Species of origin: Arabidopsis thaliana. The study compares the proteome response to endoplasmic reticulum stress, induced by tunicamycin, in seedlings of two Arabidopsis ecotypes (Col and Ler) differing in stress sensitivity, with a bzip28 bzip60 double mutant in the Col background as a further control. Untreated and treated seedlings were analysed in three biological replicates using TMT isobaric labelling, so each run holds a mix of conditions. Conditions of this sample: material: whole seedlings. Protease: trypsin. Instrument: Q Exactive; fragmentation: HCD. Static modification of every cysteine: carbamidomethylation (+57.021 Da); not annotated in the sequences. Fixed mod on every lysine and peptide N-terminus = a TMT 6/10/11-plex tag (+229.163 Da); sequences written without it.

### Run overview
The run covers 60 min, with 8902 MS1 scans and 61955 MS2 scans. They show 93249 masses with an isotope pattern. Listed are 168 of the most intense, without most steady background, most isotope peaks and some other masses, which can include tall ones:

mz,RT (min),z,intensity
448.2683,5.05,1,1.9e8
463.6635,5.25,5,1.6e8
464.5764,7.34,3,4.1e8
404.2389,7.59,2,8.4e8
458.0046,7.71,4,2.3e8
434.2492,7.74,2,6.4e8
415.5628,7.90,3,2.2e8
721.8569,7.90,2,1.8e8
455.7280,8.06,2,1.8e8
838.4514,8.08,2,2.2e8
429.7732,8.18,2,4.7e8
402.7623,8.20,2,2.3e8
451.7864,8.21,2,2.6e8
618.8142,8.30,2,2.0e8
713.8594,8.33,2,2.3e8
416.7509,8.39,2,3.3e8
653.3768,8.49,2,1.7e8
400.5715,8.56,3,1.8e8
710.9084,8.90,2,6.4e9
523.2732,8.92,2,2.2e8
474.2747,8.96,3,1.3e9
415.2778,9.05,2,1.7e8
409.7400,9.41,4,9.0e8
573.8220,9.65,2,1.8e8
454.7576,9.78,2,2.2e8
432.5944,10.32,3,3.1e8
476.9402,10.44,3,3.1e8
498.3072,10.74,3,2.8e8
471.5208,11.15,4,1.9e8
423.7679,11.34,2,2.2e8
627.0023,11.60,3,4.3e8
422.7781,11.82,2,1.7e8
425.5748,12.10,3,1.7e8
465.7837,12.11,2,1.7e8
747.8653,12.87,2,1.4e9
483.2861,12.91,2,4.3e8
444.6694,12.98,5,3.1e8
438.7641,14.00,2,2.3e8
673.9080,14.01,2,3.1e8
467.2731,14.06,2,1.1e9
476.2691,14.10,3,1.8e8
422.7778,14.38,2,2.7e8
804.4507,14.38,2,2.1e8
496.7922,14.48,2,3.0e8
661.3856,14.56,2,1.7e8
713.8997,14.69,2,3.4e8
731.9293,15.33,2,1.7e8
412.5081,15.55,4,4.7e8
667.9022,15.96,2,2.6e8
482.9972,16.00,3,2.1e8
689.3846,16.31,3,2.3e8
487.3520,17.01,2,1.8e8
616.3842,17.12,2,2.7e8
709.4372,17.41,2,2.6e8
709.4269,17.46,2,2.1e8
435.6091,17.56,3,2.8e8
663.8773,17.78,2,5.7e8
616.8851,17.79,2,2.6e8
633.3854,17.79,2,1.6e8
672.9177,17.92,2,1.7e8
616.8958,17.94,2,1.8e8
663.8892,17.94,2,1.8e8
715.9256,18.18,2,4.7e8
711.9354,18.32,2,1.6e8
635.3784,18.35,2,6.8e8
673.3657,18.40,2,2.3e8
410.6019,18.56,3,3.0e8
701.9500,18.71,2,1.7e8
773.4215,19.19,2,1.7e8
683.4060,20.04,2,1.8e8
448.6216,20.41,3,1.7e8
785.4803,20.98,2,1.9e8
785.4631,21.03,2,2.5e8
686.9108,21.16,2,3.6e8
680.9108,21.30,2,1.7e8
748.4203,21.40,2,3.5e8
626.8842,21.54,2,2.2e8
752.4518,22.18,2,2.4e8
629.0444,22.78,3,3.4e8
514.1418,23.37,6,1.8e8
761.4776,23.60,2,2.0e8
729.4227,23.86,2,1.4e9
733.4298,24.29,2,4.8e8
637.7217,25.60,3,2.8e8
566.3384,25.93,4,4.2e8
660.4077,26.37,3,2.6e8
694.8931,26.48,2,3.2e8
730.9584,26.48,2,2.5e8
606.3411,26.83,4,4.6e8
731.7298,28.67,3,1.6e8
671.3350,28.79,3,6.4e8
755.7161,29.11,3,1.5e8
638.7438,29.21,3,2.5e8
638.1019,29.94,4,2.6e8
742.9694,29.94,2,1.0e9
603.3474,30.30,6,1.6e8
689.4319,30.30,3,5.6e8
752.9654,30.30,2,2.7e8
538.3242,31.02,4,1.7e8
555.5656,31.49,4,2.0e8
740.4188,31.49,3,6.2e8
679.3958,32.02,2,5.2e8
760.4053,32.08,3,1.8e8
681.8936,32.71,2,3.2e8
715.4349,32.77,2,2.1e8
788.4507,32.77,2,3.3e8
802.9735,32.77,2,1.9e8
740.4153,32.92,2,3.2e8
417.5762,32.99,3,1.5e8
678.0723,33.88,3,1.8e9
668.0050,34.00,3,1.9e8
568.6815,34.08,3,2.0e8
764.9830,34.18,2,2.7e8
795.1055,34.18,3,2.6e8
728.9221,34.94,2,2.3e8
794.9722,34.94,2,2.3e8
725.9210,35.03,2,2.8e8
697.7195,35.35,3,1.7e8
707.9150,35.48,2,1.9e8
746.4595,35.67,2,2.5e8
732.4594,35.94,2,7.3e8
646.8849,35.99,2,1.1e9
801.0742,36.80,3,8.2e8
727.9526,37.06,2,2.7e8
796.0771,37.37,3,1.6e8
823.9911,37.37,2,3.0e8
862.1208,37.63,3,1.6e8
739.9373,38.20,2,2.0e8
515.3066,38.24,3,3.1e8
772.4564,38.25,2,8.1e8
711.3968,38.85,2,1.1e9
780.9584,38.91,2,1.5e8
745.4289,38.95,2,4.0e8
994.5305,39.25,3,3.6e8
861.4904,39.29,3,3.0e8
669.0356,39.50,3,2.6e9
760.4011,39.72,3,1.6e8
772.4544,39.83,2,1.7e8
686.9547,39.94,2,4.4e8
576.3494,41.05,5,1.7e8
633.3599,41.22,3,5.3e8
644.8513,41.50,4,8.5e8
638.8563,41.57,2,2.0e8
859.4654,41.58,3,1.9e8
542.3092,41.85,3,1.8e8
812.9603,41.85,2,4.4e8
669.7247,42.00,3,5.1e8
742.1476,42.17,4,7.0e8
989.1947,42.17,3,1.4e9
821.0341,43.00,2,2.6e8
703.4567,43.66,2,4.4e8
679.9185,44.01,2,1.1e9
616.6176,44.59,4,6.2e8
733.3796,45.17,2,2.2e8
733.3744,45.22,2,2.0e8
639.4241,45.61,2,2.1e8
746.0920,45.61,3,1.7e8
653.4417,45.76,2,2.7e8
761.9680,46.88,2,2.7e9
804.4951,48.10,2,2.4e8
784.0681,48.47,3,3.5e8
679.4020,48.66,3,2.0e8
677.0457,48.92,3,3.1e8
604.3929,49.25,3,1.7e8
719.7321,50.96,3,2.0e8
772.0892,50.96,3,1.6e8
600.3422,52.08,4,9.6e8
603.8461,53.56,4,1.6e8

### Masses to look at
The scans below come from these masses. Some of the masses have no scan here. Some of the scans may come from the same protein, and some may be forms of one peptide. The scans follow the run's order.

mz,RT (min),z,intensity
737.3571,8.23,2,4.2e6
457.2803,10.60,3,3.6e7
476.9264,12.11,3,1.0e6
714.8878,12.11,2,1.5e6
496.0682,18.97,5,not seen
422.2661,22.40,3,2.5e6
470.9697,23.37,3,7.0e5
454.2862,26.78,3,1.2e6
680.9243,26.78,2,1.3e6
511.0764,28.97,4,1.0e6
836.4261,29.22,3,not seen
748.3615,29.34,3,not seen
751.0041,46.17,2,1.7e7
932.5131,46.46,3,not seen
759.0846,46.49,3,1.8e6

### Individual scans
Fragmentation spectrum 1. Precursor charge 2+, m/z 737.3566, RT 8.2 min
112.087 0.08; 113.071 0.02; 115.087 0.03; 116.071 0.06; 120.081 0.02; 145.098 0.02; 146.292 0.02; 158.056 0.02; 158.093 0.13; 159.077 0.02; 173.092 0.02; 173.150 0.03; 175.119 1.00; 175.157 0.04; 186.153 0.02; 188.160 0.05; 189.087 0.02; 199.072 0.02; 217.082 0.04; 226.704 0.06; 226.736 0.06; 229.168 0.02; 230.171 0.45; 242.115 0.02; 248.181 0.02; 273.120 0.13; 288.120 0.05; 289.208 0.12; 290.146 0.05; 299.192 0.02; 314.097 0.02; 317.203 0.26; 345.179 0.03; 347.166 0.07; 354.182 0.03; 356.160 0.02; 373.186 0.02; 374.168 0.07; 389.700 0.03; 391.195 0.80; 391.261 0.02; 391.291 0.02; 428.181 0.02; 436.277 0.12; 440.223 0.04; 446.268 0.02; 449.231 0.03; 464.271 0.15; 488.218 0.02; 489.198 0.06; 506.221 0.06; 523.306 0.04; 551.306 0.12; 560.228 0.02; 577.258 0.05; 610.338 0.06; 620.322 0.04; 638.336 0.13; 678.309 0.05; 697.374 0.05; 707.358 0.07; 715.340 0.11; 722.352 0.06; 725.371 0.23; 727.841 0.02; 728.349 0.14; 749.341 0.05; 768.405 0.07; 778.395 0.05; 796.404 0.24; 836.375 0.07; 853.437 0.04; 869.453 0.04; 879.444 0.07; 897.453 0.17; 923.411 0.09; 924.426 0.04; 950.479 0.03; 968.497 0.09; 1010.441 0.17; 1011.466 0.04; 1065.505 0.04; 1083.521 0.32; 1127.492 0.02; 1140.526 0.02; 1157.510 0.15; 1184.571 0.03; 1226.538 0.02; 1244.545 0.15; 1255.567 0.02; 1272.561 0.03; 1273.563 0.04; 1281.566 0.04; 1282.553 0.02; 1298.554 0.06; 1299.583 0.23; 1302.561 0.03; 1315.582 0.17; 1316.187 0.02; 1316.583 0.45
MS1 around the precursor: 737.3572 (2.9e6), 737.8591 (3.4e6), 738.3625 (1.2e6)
Matched peaks: y1 +R (175.12); y2 +D (290.15); y3 +T (391.20); y4 +D (506.22); y5 +A (577.26); y6 +T (678.31); y7 +A (749.34); y8 +S (836.38); y9 +S (923.41); y10 +S (1010.44); y11 +F (1157.51); b1 +S (317.20); b2 +F (464.27); b3 +S (551.31); b4 +S (638.34); b5 +S (725.37); b6 +A (796.40); b7 +T (897.45); b8 +A (968.50); b9 +D (1083.52); b10 +T (1184.57); b11 +D (1299.58); y1-NH3 (158.09); y2-NH3 (273.12); y3-H2O (373.19); y3-NH3 (374.17); y4-H2O (488.22); y4-NH3 (489.20); y5-NH3 (560.23); b2-H2O (446.27); b4-H2O (620.32); b5-H2O (707.36); b6-H2O (778.40); b7-H2O (879.44); b8-H2O (950.48); b9-H2O (1065.51); a1 (289.21); a2 (436.28); a3 (523.31); a4 (610.34); a5 (697.37); a6 (768.41); a7 (869.45); parent-H2O^2 (728.35); internal-AT-CO (145.10); internal-SA (159.08); internal-AT (173.09); internal-DT-CO (189.09); internal-DT-H2O (199.07); internal-DT (217.08); internal-TAD (288.12); imm. R-NH3 (112.09); imm. F (120.08); tag ion (230.17); y9 isotope (924.43)
Proposed sequence: SFSSSATADTDR
Conf.: strong
Source protein: hypothetical protein (AT9943_LOCUS11870, A0A7G2ES73)

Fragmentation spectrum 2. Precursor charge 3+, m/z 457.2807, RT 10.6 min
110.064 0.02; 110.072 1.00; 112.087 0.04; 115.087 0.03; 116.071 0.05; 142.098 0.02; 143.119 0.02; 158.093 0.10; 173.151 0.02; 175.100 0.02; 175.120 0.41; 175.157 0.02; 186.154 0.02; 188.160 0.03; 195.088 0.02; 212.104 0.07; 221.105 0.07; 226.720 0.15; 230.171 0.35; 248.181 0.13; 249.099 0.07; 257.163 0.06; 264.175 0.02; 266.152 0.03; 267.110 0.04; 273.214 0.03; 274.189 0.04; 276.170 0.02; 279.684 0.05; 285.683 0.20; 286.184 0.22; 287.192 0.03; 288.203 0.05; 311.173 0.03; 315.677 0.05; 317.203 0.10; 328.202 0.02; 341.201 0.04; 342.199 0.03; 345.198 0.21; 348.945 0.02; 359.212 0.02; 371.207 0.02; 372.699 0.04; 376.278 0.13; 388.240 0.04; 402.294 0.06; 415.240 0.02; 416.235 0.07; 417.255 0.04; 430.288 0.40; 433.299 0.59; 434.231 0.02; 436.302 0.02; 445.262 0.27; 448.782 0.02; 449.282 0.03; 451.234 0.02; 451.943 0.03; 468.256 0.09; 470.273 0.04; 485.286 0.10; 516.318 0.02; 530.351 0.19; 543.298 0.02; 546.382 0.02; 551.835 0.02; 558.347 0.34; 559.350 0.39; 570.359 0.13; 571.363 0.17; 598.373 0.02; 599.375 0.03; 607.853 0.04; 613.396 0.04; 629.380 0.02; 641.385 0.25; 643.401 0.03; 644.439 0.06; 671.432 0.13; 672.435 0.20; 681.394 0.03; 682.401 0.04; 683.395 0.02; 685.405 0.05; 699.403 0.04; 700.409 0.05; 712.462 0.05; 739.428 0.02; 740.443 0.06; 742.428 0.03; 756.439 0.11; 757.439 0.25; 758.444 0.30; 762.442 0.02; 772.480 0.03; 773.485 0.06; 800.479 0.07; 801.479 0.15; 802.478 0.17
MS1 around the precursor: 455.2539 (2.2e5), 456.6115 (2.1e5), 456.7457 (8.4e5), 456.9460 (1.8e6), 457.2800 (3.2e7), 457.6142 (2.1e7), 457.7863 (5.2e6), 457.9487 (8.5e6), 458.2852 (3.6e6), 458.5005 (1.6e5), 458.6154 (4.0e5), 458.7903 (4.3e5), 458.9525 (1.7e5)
Matched peaks: y1 +K (376.28); y2 +G (433.30); y3 +H (570.36); y3^2 (285.68); y4 +E (699.40); y7^3 +GLL (328.20); b1 +G (287.19); b2 +T (388.24); b3 +G (445.26); b4 +L (558.35); b5 +L (671.43); b6 +E (800.48); y4-H2O (681.39); y4-H2O^2 (341.20); a4 (530.35); a6 (772.48); imm. H (110.07); tag ion (230.17)
Proposed sequence: GTGLLEHGK
Conf.: very strong
Source protein: Cytosolic sulfotransferase 18 (SOT18, Q9C9C9)

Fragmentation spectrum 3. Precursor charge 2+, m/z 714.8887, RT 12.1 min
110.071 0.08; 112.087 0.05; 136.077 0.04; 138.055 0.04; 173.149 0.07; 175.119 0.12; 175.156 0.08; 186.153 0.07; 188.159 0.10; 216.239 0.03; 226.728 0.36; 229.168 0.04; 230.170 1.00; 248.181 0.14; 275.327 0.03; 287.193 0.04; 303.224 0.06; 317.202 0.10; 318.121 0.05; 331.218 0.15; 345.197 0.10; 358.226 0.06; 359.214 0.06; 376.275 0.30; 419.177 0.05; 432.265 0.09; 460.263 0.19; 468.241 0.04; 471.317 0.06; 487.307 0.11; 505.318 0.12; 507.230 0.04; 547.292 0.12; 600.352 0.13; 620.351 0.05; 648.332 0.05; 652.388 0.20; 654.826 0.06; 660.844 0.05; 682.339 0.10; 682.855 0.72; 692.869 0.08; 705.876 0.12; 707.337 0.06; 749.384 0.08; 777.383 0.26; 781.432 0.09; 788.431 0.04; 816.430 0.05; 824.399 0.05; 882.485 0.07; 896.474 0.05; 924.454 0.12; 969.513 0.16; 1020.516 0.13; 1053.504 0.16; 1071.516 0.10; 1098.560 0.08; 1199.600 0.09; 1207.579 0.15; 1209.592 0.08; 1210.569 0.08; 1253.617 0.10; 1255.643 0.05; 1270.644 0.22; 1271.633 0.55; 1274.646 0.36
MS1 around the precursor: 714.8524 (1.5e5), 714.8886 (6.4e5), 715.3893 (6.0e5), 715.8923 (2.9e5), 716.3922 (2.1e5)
Matched peaks: y1 +K (376.28); y2 +E (505.32); y3 +F (652.39); y4 +E (781.43); y5 +T (882.49); y6 +S (969.51); y7 +E (1098.56); b1 +T (331.22); b2 +E (460.26); b3 +S (547.29); b4 +T (648.33); b5 +E (777.38); b6 +F (924.45); b7 +E (1053.50); y2-H2O (487.31); a1 (303.22); a2 (432.27); a4 (620.35); a5 (749.38); parent-H2O^2 (705.88); tag ion (230.17)
Proposed sequence: TESTEFEK
Conf.: very strong
Source protein: Cytosolic sulfotransferase 18 (SOT18, Q9C9C9)

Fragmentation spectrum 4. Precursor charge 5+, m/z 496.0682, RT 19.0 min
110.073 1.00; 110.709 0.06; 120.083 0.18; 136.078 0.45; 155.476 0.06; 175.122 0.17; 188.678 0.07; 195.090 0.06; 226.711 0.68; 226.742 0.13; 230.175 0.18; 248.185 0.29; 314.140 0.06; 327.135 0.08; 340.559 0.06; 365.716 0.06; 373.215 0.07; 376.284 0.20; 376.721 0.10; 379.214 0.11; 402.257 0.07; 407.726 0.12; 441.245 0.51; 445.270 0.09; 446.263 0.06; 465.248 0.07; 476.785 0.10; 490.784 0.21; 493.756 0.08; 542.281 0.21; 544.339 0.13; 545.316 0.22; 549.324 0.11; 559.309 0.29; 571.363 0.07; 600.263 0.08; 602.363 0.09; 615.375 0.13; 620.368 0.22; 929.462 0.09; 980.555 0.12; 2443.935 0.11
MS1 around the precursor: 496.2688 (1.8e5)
Matched peaks: y1 +R (175.12); y3 +LN (402.26); y4 +F (549.32); y5 +A (620.37); y6^2 +H (379.21); y7^2 +G (407.73); y8 +N[Deamidated] (929.46); y8^2 (465.25); y9^2 +G (493.76); y10^2 +P (542.28); b3 +ASG (445.27); b4 +V (544.34); b5 +A (615.38); b6^2 +H (376.72); b7^2 +E (441.25); b8 +V (980.56); b8^2 (490.78); b9^2 +H (559.31); b9^3 (373.22); internal-GH (195.09); internal-PGN[Deamidated]G (327.14); imm. H (110.07); imm. F (120.08); imm. Y (136.08); tag ion (230.18)
Proposed sequence: ASGVAHEVHIYPGN[Deamidated]GHAFLNR
Conf.: very strong
Source protein: Alpha/beta-Hydrolases superfamily protein (At2g32520, A0A1P8AZN3)

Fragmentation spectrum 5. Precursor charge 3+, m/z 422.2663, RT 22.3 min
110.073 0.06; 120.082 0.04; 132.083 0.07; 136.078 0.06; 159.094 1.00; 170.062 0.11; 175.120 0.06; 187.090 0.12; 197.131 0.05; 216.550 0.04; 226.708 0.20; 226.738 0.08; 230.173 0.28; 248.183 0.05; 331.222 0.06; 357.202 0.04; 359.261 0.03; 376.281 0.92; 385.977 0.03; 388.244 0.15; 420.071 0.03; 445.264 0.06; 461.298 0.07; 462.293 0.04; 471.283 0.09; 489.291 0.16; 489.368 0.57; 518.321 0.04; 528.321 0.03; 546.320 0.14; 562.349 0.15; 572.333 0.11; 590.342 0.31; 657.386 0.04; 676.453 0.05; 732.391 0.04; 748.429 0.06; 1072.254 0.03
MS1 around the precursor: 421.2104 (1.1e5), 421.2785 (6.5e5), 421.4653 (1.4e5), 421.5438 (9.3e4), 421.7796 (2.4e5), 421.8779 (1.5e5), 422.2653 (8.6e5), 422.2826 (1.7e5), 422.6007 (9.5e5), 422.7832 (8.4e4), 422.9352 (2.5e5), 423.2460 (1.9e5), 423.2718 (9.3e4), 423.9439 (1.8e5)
Matched peaks: y1 +K (376.28); y2 +L (489.37); b1 +T (331.22); b2 +G (388.24); b3 +T (489.29); b4 +T (590.34); b3-H2O (471.28); b4-H2O (572.33); a3 (461.30); a4 (562.35); imm. W (159.09); tag ion (230.17); a3 isotope (462.29)
Proposed sequence: TGTTWLK
Conf.: strong
Source protein: Cytosolic sulfotransferase 18 (SOT18, Q9C9C9) (or a close relative)

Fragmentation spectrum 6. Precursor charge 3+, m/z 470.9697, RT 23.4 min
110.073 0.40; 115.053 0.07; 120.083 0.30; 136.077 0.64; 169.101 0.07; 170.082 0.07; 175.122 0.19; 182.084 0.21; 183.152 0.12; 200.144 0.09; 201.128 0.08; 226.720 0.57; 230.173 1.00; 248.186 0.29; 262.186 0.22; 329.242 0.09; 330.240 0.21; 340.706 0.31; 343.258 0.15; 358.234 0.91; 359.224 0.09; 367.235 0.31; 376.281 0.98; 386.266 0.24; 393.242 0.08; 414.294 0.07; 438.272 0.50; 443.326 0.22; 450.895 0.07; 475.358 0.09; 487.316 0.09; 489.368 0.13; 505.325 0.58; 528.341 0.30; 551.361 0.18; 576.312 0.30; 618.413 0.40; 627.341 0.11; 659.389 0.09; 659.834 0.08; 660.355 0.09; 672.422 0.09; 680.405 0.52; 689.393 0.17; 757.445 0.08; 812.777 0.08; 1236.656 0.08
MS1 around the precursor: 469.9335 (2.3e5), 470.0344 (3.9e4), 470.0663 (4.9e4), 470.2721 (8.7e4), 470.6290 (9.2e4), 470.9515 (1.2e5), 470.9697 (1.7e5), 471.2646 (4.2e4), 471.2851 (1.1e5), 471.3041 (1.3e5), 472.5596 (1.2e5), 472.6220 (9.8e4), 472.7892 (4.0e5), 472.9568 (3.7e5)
Matched peaks: y1 +K (376.28); y2 +E (505.33); y3 +L (618.41); y6^2 +LEL (487.32); b1 +H (367.24); b2 +A (438.27); b3 +L (551.36); b4 +E (680.41); b4^2 (340.71); imm. H (110.07); tag ion (230.17)
Proposed sequence: HALELLEK
Conf.: very strong
Source protein: Cyclin-dependent kinase C-1 (CDKC-1, Q9LFT8) (or a close relative)

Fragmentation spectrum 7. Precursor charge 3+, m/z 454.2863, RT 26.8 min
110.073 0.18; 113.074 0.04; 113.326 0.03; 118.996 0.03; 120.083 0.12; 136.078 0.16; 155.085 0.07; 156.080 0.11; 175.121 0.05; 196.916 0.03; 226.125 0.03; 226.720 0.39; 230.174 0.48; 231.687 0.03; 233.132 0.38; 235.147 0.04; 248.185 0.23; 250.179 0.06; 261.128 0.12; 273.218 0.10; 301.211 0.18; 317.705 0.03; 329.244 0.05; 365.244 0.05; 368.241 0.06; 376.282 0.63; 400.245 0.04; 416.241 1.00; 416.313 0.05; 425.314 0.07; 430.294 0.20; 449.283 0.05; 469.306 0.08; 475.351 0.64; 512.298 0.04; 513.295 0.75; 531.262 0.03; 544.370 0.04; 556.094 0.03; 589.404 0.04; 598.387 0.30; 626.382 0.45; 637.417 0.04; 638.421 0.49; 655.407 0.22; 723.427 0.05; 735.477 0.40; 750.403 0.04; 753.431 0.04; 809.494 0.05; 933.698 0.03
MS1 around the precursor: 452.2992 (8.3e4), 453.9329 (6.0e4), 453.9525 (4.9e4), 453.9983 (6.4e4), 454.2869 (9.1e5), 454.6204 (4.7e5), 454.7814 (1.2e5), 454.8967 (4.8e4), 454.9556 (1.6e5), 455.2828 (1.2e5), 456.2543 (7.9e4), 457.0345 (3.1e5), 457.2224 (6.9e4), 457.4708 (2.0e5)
Matched peaks: y1 +K (376.28); y2 +V (475.35); y3 +Y (638.42); y4 +P (735.48); y4^2 (368.24); b1 +A (301.21); b2 +D (416.24); b3 +P (513.30); b4 +L (626.38); b5 +P (723.43); a1 (273.22); a4 (598.39); internal-PY-CO (233.13); internal-PY (261.13); imm. Y (136.08); tag ion (230.17)
Proposed sequence: ADPLPYVK
Conf.: very strong
Source protein: Cytosolic sulfotransferase 18 (SOT18, Q9C9C9) (or a close relative)

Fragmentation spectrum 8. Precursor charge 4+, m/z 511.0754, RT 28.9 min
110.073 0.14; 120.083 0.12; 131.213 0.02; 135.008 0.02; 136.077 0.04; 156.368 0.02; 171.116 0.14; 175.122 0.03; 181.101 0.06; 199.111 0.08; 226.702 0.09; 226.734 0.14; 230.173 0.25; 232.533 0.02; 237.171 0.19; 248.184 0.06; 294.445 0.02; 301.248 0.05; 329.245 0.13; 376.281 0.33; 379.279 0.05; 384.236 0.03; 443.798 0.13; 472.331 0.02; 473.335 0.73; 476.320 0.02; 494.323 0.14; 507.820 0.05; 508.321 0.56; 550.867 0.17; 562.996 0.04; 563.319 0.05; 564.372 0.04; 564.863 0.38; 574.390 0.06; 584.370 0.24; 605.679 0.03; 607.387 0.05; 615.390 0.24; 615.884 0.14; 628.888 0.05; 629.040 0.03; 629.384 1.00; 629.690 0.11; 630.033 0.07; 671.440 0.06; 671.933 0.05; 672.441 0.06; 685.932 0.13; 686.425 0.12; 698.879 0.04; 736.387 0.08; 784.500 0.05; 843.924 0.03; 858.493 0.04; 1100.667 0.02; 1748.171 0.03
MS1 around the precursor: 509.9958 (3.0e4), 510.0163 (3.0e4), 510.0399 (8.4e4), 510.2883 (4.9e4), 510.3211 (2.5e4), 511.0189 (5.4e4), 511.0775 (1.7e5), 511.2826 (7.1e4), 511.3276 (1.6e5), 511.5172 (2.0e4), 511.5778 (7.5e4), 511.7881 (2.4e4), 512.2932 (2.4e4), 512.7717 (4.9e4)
Matched peaks: y1 +K (376.28); y2 +P (473.34); y2^2 (237.17); y3 +T (574.39); y4 +P (671.44); b3^2 +GKI (379.28); b4^2 +E (443.80); b5^2 +E (508.32); b6^2 +I (564.86); b7^2 +E (629.38); b8^2 +L (685.93); internal-PT-CO (171.12); internal-PT-H2O (181.10); internal-PT (199.11); tag ion (230.17); b8^2 isotope (686.43)
Proposed sequence: GKIEEIELPTPK
Conf.: very strong
Source protein: Protein arginine N-methyltransferase 1.1 (PRMT11, Q9SU94)

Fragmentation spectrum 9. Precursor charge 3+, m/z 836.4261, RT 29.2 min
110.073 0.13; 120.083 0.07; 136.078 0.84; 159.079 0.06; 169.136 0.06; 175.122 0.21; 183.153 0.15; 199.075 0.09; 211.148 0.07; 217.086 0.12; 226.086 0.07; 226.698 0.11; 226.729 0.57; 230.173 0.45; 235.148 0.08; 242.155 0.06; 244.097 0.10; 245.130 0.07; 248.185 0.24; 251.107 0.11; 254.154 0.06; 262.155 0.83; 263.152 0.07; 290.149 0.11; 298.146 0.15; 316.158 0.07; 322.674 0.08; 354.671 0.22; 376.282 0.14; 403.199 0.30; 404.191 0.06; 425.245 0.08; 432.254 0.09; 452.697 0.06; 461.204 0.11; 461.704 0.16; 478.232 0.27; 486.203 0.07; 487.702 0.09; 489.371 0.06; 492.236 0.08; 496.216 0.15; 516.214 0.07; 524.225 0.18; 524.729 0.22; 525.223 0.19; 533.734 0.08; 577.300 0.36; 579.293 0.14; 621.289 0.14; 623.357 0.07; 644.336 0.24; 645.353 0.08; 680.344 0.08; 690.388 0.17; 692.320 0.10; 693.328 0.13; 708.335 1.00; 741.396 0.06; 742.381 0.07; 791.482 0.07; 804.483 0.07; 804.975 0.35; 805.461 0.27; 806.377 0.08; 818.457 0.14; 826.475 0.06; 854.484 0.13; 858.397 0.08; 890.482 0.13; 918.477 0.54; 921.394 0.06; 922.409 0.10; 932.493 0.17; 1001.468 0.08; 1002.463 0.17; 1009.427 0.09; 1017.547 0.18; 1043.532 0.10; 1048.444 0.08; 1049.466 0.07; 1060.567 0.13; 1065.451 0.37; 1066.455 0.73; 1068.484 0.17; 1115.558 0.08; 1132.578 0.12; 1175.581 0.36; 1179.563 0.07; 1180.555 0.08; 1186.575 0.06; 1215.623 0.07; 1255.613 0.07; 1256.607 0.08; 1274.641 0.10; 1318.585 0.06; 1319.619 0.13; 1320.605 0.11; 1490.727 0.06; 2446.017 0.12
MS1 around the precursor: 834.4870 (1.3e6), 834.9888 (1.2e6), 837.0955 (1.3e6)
Matched peaks: y1 +R (175.12); y2 +S (262.16); y4 +TD (478.23); y5 +V (577.30); y6 +I (690.39); y7 +Q (818.46); y8 +N (932.49); y10 +DQ (1175.58); y11 +V (1274.64); y13 +DT (1490.73); b2 +AM (432.25); b3 +M[Oxidation] (579.29); b4 +E (708.34); b6 +PL (918.48); b7 +V (1017.55); b8 +D (1132.58); y2-NH3 (245.13); y4-NH3 (461.20); y9-NH3 (1043.53); b4-CH4SO (644.34); b5-CH4SO (741.40); b6-CH4SO (854.48); b9-H2O (1215.62); a4 (680.34); a6 (890.48); internal-VDT-H2O (298.15); internal-VDT (316.16); internal-PLVD (425.25); internal-DQNQ (486.20); tag ion (230.17)
Proposed sequence: AMM[Oxidation]EPLVDTVDQNQIVTDSR
Conf.: strong
Could also be: AM[Oxidation]MEPLVDTVDQNQIVTDSR, very weak
Source protein: Protein arginine N-methyltransferase 1.1 (PRMT11, Q9SU94)

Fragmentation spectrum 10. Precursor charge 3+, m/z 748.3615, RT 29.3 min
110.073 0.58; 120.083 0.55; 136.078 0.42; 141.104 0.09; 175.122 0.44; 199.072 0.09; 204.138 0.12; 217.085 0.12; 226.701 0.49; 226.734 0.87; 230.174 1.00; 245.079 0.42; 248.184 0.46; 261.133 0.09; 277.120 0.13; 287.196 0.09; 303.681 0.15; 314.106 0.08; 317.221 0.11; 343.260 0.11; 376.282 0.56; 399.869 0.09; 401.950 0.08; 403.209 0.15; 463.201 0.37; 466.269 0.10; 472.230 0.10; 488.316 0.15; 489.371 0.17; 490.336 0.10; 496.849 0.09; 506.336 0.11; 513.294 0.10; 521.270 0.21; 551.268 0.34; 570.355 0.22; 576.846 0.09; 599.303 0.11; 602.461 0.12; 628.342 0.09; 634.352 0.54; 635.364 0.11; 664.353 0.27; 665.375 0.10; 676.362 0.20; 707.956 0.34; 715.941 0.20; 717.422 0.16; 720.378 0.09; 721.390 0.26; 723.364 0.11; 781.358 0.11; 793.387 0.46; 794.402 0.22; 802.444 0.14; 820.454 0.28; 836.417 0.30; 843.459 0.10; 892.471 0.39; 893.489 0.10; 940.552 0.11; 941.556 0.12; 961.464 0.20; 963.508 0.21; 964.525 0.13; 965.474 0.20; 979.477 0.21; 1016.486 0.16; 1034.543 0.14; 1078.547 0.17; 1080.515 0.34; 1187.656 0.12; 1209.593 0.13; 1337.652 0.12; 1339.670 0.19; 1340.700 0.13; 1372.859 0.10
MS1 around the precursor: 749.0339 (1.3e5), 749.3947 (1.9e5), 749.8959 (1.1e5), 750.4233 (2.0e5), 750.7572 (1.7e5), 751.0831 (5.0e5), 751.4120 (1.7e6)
Matched peaks: y1 +R (175.12); y4 +AW[Dioxidation]S (551.27); y5 +L (664.35); y6 +E (793.39); y7 +V (892.47); y8 +A (963.51); y9 +A (1034.54); b3 +SM[Oxidation]G (521.27); b4 +L (634.35); b5 +S (721.39); b6 +D (836.42); b7 +E (965.47); y3-NH3 (463.20); b4-CH4SO (570.36); b8-CH4SO (1016.49); internal-LAW[Dioxidation] (403.21); tag ion (230.17); b4 isotope (635.36); y6 isotope (794.40); y7 isotope (893.49); y8 isotope (964.53)
Proposed sequence: SM[Oxidation]GLSDEDEAAVELAW[Dioxidation]SR
Conf.: moderate
Source protein: Alpha/beta-Hydrolases superfamily protein (At2g32520, A0A1P8AZN3), if the peptide is right

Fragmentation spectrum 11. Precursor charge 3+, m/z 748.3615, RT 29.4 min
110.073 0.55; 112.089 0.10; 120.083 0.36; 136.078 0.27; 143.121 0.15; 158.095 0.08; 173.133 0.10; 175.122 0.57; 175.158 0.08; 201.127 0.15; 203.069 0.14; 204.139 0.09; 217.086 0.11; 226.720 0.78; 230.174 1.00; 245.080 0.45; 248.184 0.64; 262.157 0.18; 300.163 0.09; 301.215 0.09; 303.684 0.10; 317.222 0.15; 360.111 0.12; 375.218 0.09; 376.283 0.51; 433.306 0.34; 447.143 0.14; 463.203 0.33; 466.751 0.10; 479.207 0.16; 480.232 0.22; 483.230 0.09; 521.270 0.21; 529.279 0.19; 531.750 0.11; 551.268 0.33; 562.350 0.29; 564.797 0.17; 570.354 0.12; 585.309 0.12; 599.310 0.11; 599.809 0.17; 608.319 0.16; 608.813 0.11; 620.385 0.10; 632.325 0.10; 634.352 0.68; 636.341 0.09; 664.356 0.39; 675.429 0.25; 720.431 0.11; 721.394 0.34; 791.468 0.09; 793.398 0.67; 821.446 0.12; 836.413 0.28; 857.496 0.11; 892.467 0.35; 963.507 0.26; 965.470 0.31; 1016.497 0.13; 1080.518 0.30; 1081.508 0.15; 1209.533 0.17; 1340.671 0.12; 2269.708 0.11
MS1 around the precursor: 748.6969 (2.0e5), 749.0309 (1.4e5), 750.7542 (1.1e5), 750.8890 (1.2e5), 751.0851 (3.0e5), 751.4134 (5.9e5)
Matched peaks: y1 +R (175.12); y2 +S (262.16); y3 +W[Dioxidation] (480.23); y4 +A (551.27); y5 +L (664.36); y6 +E (793.40); y7 +V (892.47); y8 +A (963.51); b3 +SM[Oxidation]G (521.27); b4 +L (634.35); b5 +S (721.39); b6 +D (836.41); b7 +E (965.47); b9 +DE (1209.53); y1-NH3 (158.10); y3-NH3 (463.20); b4-CH4SO (570.35); b8-CH4SO (1016.50); internal-AVE (300.16); internal-DED (360.11); internal-SDED (447.14); imm. R-NH3 (112.09); tag ion (230.17)
Proposed sequence: SM[Oxidation]GLSDEDEAAVELAW[Dioxidation]SR
Conf.: strong
Source protein: Alpha/beta-Hydrolases superfamily protein (At2g32520, A0A1P8AZN3)

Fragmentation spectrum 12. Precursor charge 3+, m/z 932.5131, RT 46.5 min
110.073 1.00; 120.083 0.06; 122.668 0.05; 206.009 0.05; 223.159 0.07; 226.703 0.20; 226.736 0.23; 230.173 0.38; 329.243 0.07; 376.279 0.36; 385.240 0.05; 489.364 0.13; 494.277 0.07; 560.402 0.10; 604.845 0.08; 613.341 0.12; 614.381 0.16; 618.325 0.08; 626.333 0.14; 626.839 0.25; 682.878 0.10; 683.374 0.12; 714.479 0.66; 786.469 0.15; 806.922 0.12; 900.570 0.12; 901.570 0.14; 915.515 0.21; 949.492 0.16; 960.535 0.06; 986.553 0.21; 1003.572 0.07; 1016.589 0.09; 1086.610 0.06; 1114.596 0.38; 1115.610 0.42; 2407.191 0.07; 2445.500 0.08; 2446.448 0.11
Matched peaks: y1 +K (376.28); y2 +I (489.36); y3 +A (560.40); y5 +PG (714.48); y6 +W (900.57); b1 +V (329.24); b4 +GLD (614.38); b6 +TA (786.47); b7 +E (915.52); b8 +A (986.55); b9 +Q (1114.60); b10^2 +H (626.33); b11^2 +L (682.88); a9 (1086.61); imm. H (110.07); tag ion (230.17); b11^2 isotope (683.37); b9 isotope (1115.61)
Proposed sequence: VGLDTAEAQHLMDGLDWPGAIK
Conf.: very strong
Source protein: Alpha/beta-Hydrolases superfamily protein (At2g32520, A0A1P8AZN3)

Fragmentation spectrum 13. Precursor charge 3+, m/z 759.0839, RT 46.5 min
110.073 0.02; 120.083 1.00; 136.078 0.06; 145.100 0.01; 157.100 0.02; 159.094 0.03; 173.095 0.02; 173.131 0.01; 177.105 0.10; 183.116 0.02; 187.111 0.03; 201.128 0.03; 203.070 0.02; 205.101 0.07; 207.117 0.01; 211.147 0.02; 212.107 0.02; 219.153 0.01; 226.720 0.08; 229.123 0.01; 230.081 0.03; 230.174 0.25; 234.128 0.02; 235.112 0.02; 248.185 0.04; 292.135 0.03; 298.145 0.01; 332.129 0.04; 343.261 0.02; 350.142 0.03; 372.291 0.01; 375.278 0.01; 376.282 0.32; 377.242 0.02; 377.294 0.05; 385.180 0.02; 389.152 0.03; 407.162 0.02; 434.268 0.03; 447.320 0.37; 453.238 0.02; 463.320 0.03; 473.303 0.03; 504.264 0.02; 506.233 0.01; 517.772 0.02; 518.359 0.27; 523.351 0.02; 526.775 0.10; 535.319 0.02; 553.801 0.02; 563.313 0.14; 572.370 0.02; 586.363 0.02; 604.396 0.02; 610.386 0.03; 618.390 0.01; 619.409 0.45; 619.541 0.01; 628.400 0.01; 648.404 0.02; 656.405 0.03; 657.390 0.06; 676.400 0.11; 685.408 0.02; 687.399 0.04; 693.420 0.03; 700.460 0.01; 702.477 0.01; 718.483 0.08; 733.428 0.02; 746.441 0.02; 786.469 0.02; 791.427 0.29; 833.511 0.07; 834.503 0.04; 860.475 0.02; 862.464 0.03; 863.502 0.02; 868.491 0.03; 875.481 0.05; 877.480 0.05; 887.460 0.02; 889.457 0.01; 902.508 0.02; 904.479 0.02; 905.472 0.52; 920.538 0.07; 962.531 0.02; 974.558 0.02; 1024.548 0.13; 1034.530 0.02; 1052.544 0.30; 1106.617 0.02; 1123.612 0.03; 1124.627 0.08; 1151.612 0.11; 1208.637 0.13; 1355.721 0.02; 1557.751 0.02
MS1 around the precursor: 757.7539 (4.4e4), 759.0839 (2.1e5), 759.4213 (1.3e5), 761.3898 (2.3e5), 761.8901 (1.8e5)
Matched peaks: y1 +K (376.28); y2 +A (447.32); y3 +A (518.36); y4 +T (619.41); y5 +V (718.48); y6 +D (833.51); y7 +S (920.54); y9 +GF (1124.63); b1 +F (377.24); b2 +G (434.27); b3 +E (563.31); b4 +L (676.40); b5 +D (791.43); b6 +N (905.47); b7 +F (1052.54); b8 +V (1151.61); b9 +G (1208.64); y9-H2O (1106.62); b6-H2O (887.46); b7-H2O (1034.53); a3 (535.32); a4 (648.40); a6 (877.48); a7 (1024.55); a8 (1123.61); internal-TA-CO (145.10); internal-VG (157.10); internal-TA (173.10); internal-VT-CO (173.13); internal-GF-CO (177.11); internal-VT-H2O (183.12); internal-VT (201.13); internal-SD (203.07); internal-GF (205.10); internal-FS-CO (207.12); internal-LD (229.12); internal-DN (230.08); internal-FS (235.11); internal-GFS (292.14); internal-FSD-H2O (332.13); internal-FSD (350.14); internal-GFSD (407.16); imm. F (120.08); tag ion (230.17); y6 isotope (834.50)
Proposed sequence: FGELDNFVGFSDVTAAK
Conf.: very strong
Source protein: Alpha/beta-Hydrolases superfamily protein (At2g32520, A0A1P8AZN3)

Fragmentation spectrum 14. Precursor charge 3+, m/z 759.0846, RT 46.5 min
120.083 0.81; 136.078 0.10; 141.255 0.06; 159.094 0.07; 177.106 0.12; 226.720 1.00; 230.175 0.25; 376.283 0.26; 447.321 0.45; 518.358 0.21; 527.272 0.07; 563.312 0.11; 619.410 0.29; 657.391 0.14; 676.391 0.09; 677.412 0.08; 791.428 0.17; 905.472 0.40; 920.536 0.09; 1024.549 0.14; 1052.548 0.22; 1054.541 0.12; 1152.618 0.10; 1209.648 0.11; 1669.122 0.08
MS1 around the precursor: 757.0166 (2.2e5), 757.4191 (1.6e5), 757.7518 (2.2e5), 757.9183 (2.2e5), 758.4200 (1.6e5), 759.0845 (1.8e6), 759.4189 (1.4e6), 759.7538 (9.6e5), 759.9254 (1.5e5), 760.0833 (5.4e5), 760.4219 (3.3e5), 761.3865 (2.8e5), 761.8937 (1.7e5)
The same precursor as scan 13 and at about the same time. The peaks in common include scan 13's b5, b6, b7, y1, y2, y3, y4 and y7.
Matched peaks: y1 +K (376.28); y2 +A (447.32); y3 +A (518.36); y4 +T (619.41); y7 +SDV (920.54); b3 +FGE (563.31); b4 +L (676.39); b5 +D (791.43); b6 +N (905.47); b7 +F (1052.55); a7 (1024.55); imm. F (120.08); tag ion (230.18)
Proposed sequence: FGELDNFVGFSDVTAAK
Conf.: very strong
Source protein: Alpha/beta-Hydrolases superfamily protein (At2g32520, A0A1P8AZN3)

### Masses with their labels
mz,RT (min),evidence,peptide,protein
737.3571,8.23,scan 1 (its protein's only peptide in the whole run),SFSSSATADTDR,hypothetical protein (A0A7G2ES73) (rests on one peptide)
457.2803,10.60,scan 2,GTGLLEHGK,SOT18
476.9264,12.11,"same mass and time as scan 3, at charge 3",TESTEFEK,SOT18
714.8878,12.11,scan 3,TESTEFEK,SOT18
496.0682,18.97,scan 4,ASGVAHEVHIYPGN[Deamidated]GHAFLNR,Alpha/beta-Hydrolases superfamily protein (A0A1P8AZN3)
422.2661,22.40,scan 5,TGTTWLK,SOT18 (or a close relative)
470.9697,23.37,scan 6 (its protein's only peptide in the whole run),HALELLEK,CDKC-1 (or a close relative) (rests on one peptide)
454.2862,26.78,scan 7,ADPLPYVK,SOT18 (or a close relative)
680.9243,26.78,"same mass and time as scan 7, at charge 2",ADPLPYVK,SOT18 (or a close relative)
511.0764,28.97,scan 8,GKIEEIELPTPK,PRMT11
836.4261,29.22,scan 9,AMM[Oxidation]EPLVDTVDQNQIVTDSR (site uncertain),PRMT11
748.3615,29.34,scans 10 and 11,SM[Oxidation]GLSDEDEAAVELAW[Dioxidation]SR,Alpha/beta-Hydrolases superfamily protein (A0A1P8AZN3)
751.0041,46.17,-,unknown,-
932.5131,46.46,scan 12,VGLDTAEAQHLMDGLDWPGAIK,Alpha/beta-Hydrolases superfamily protein (A0A1P8AZN3)
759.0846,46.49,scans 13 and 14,FGELDNFVGFSDVTAAK,Alpha/beta-Hydrolases superfamily protein (A0A1P8AZN3)

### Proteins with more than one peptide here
- Scans 2, 3, 5 and 7: 4 peptides of Cytosolic sulfotransferase 18 (SOT18, Q9C9C9). These scans cover residues 25-32, 94-100, 248-255 and 342-350 of its 350 residues. 2 of the peptides could also come from a close relative.
- Scans 4, 11, 12, 13 and 14: 4 peptides of Alpha/beta-Hydrolases superfamily protein (At2g32520, A0A1P8AZN3). These scans cover residues 148-169, 236-252, 260-280 and 290-307 of its 317 residues. Scan 10 may belong here too.
- Scans 8 and 9: 2 peptides of Protein arginine N-methyltransferase 1.1 (PRMT11, Q9SU94). These scans cover residues 163-174 and 250-269 of its 390 residues.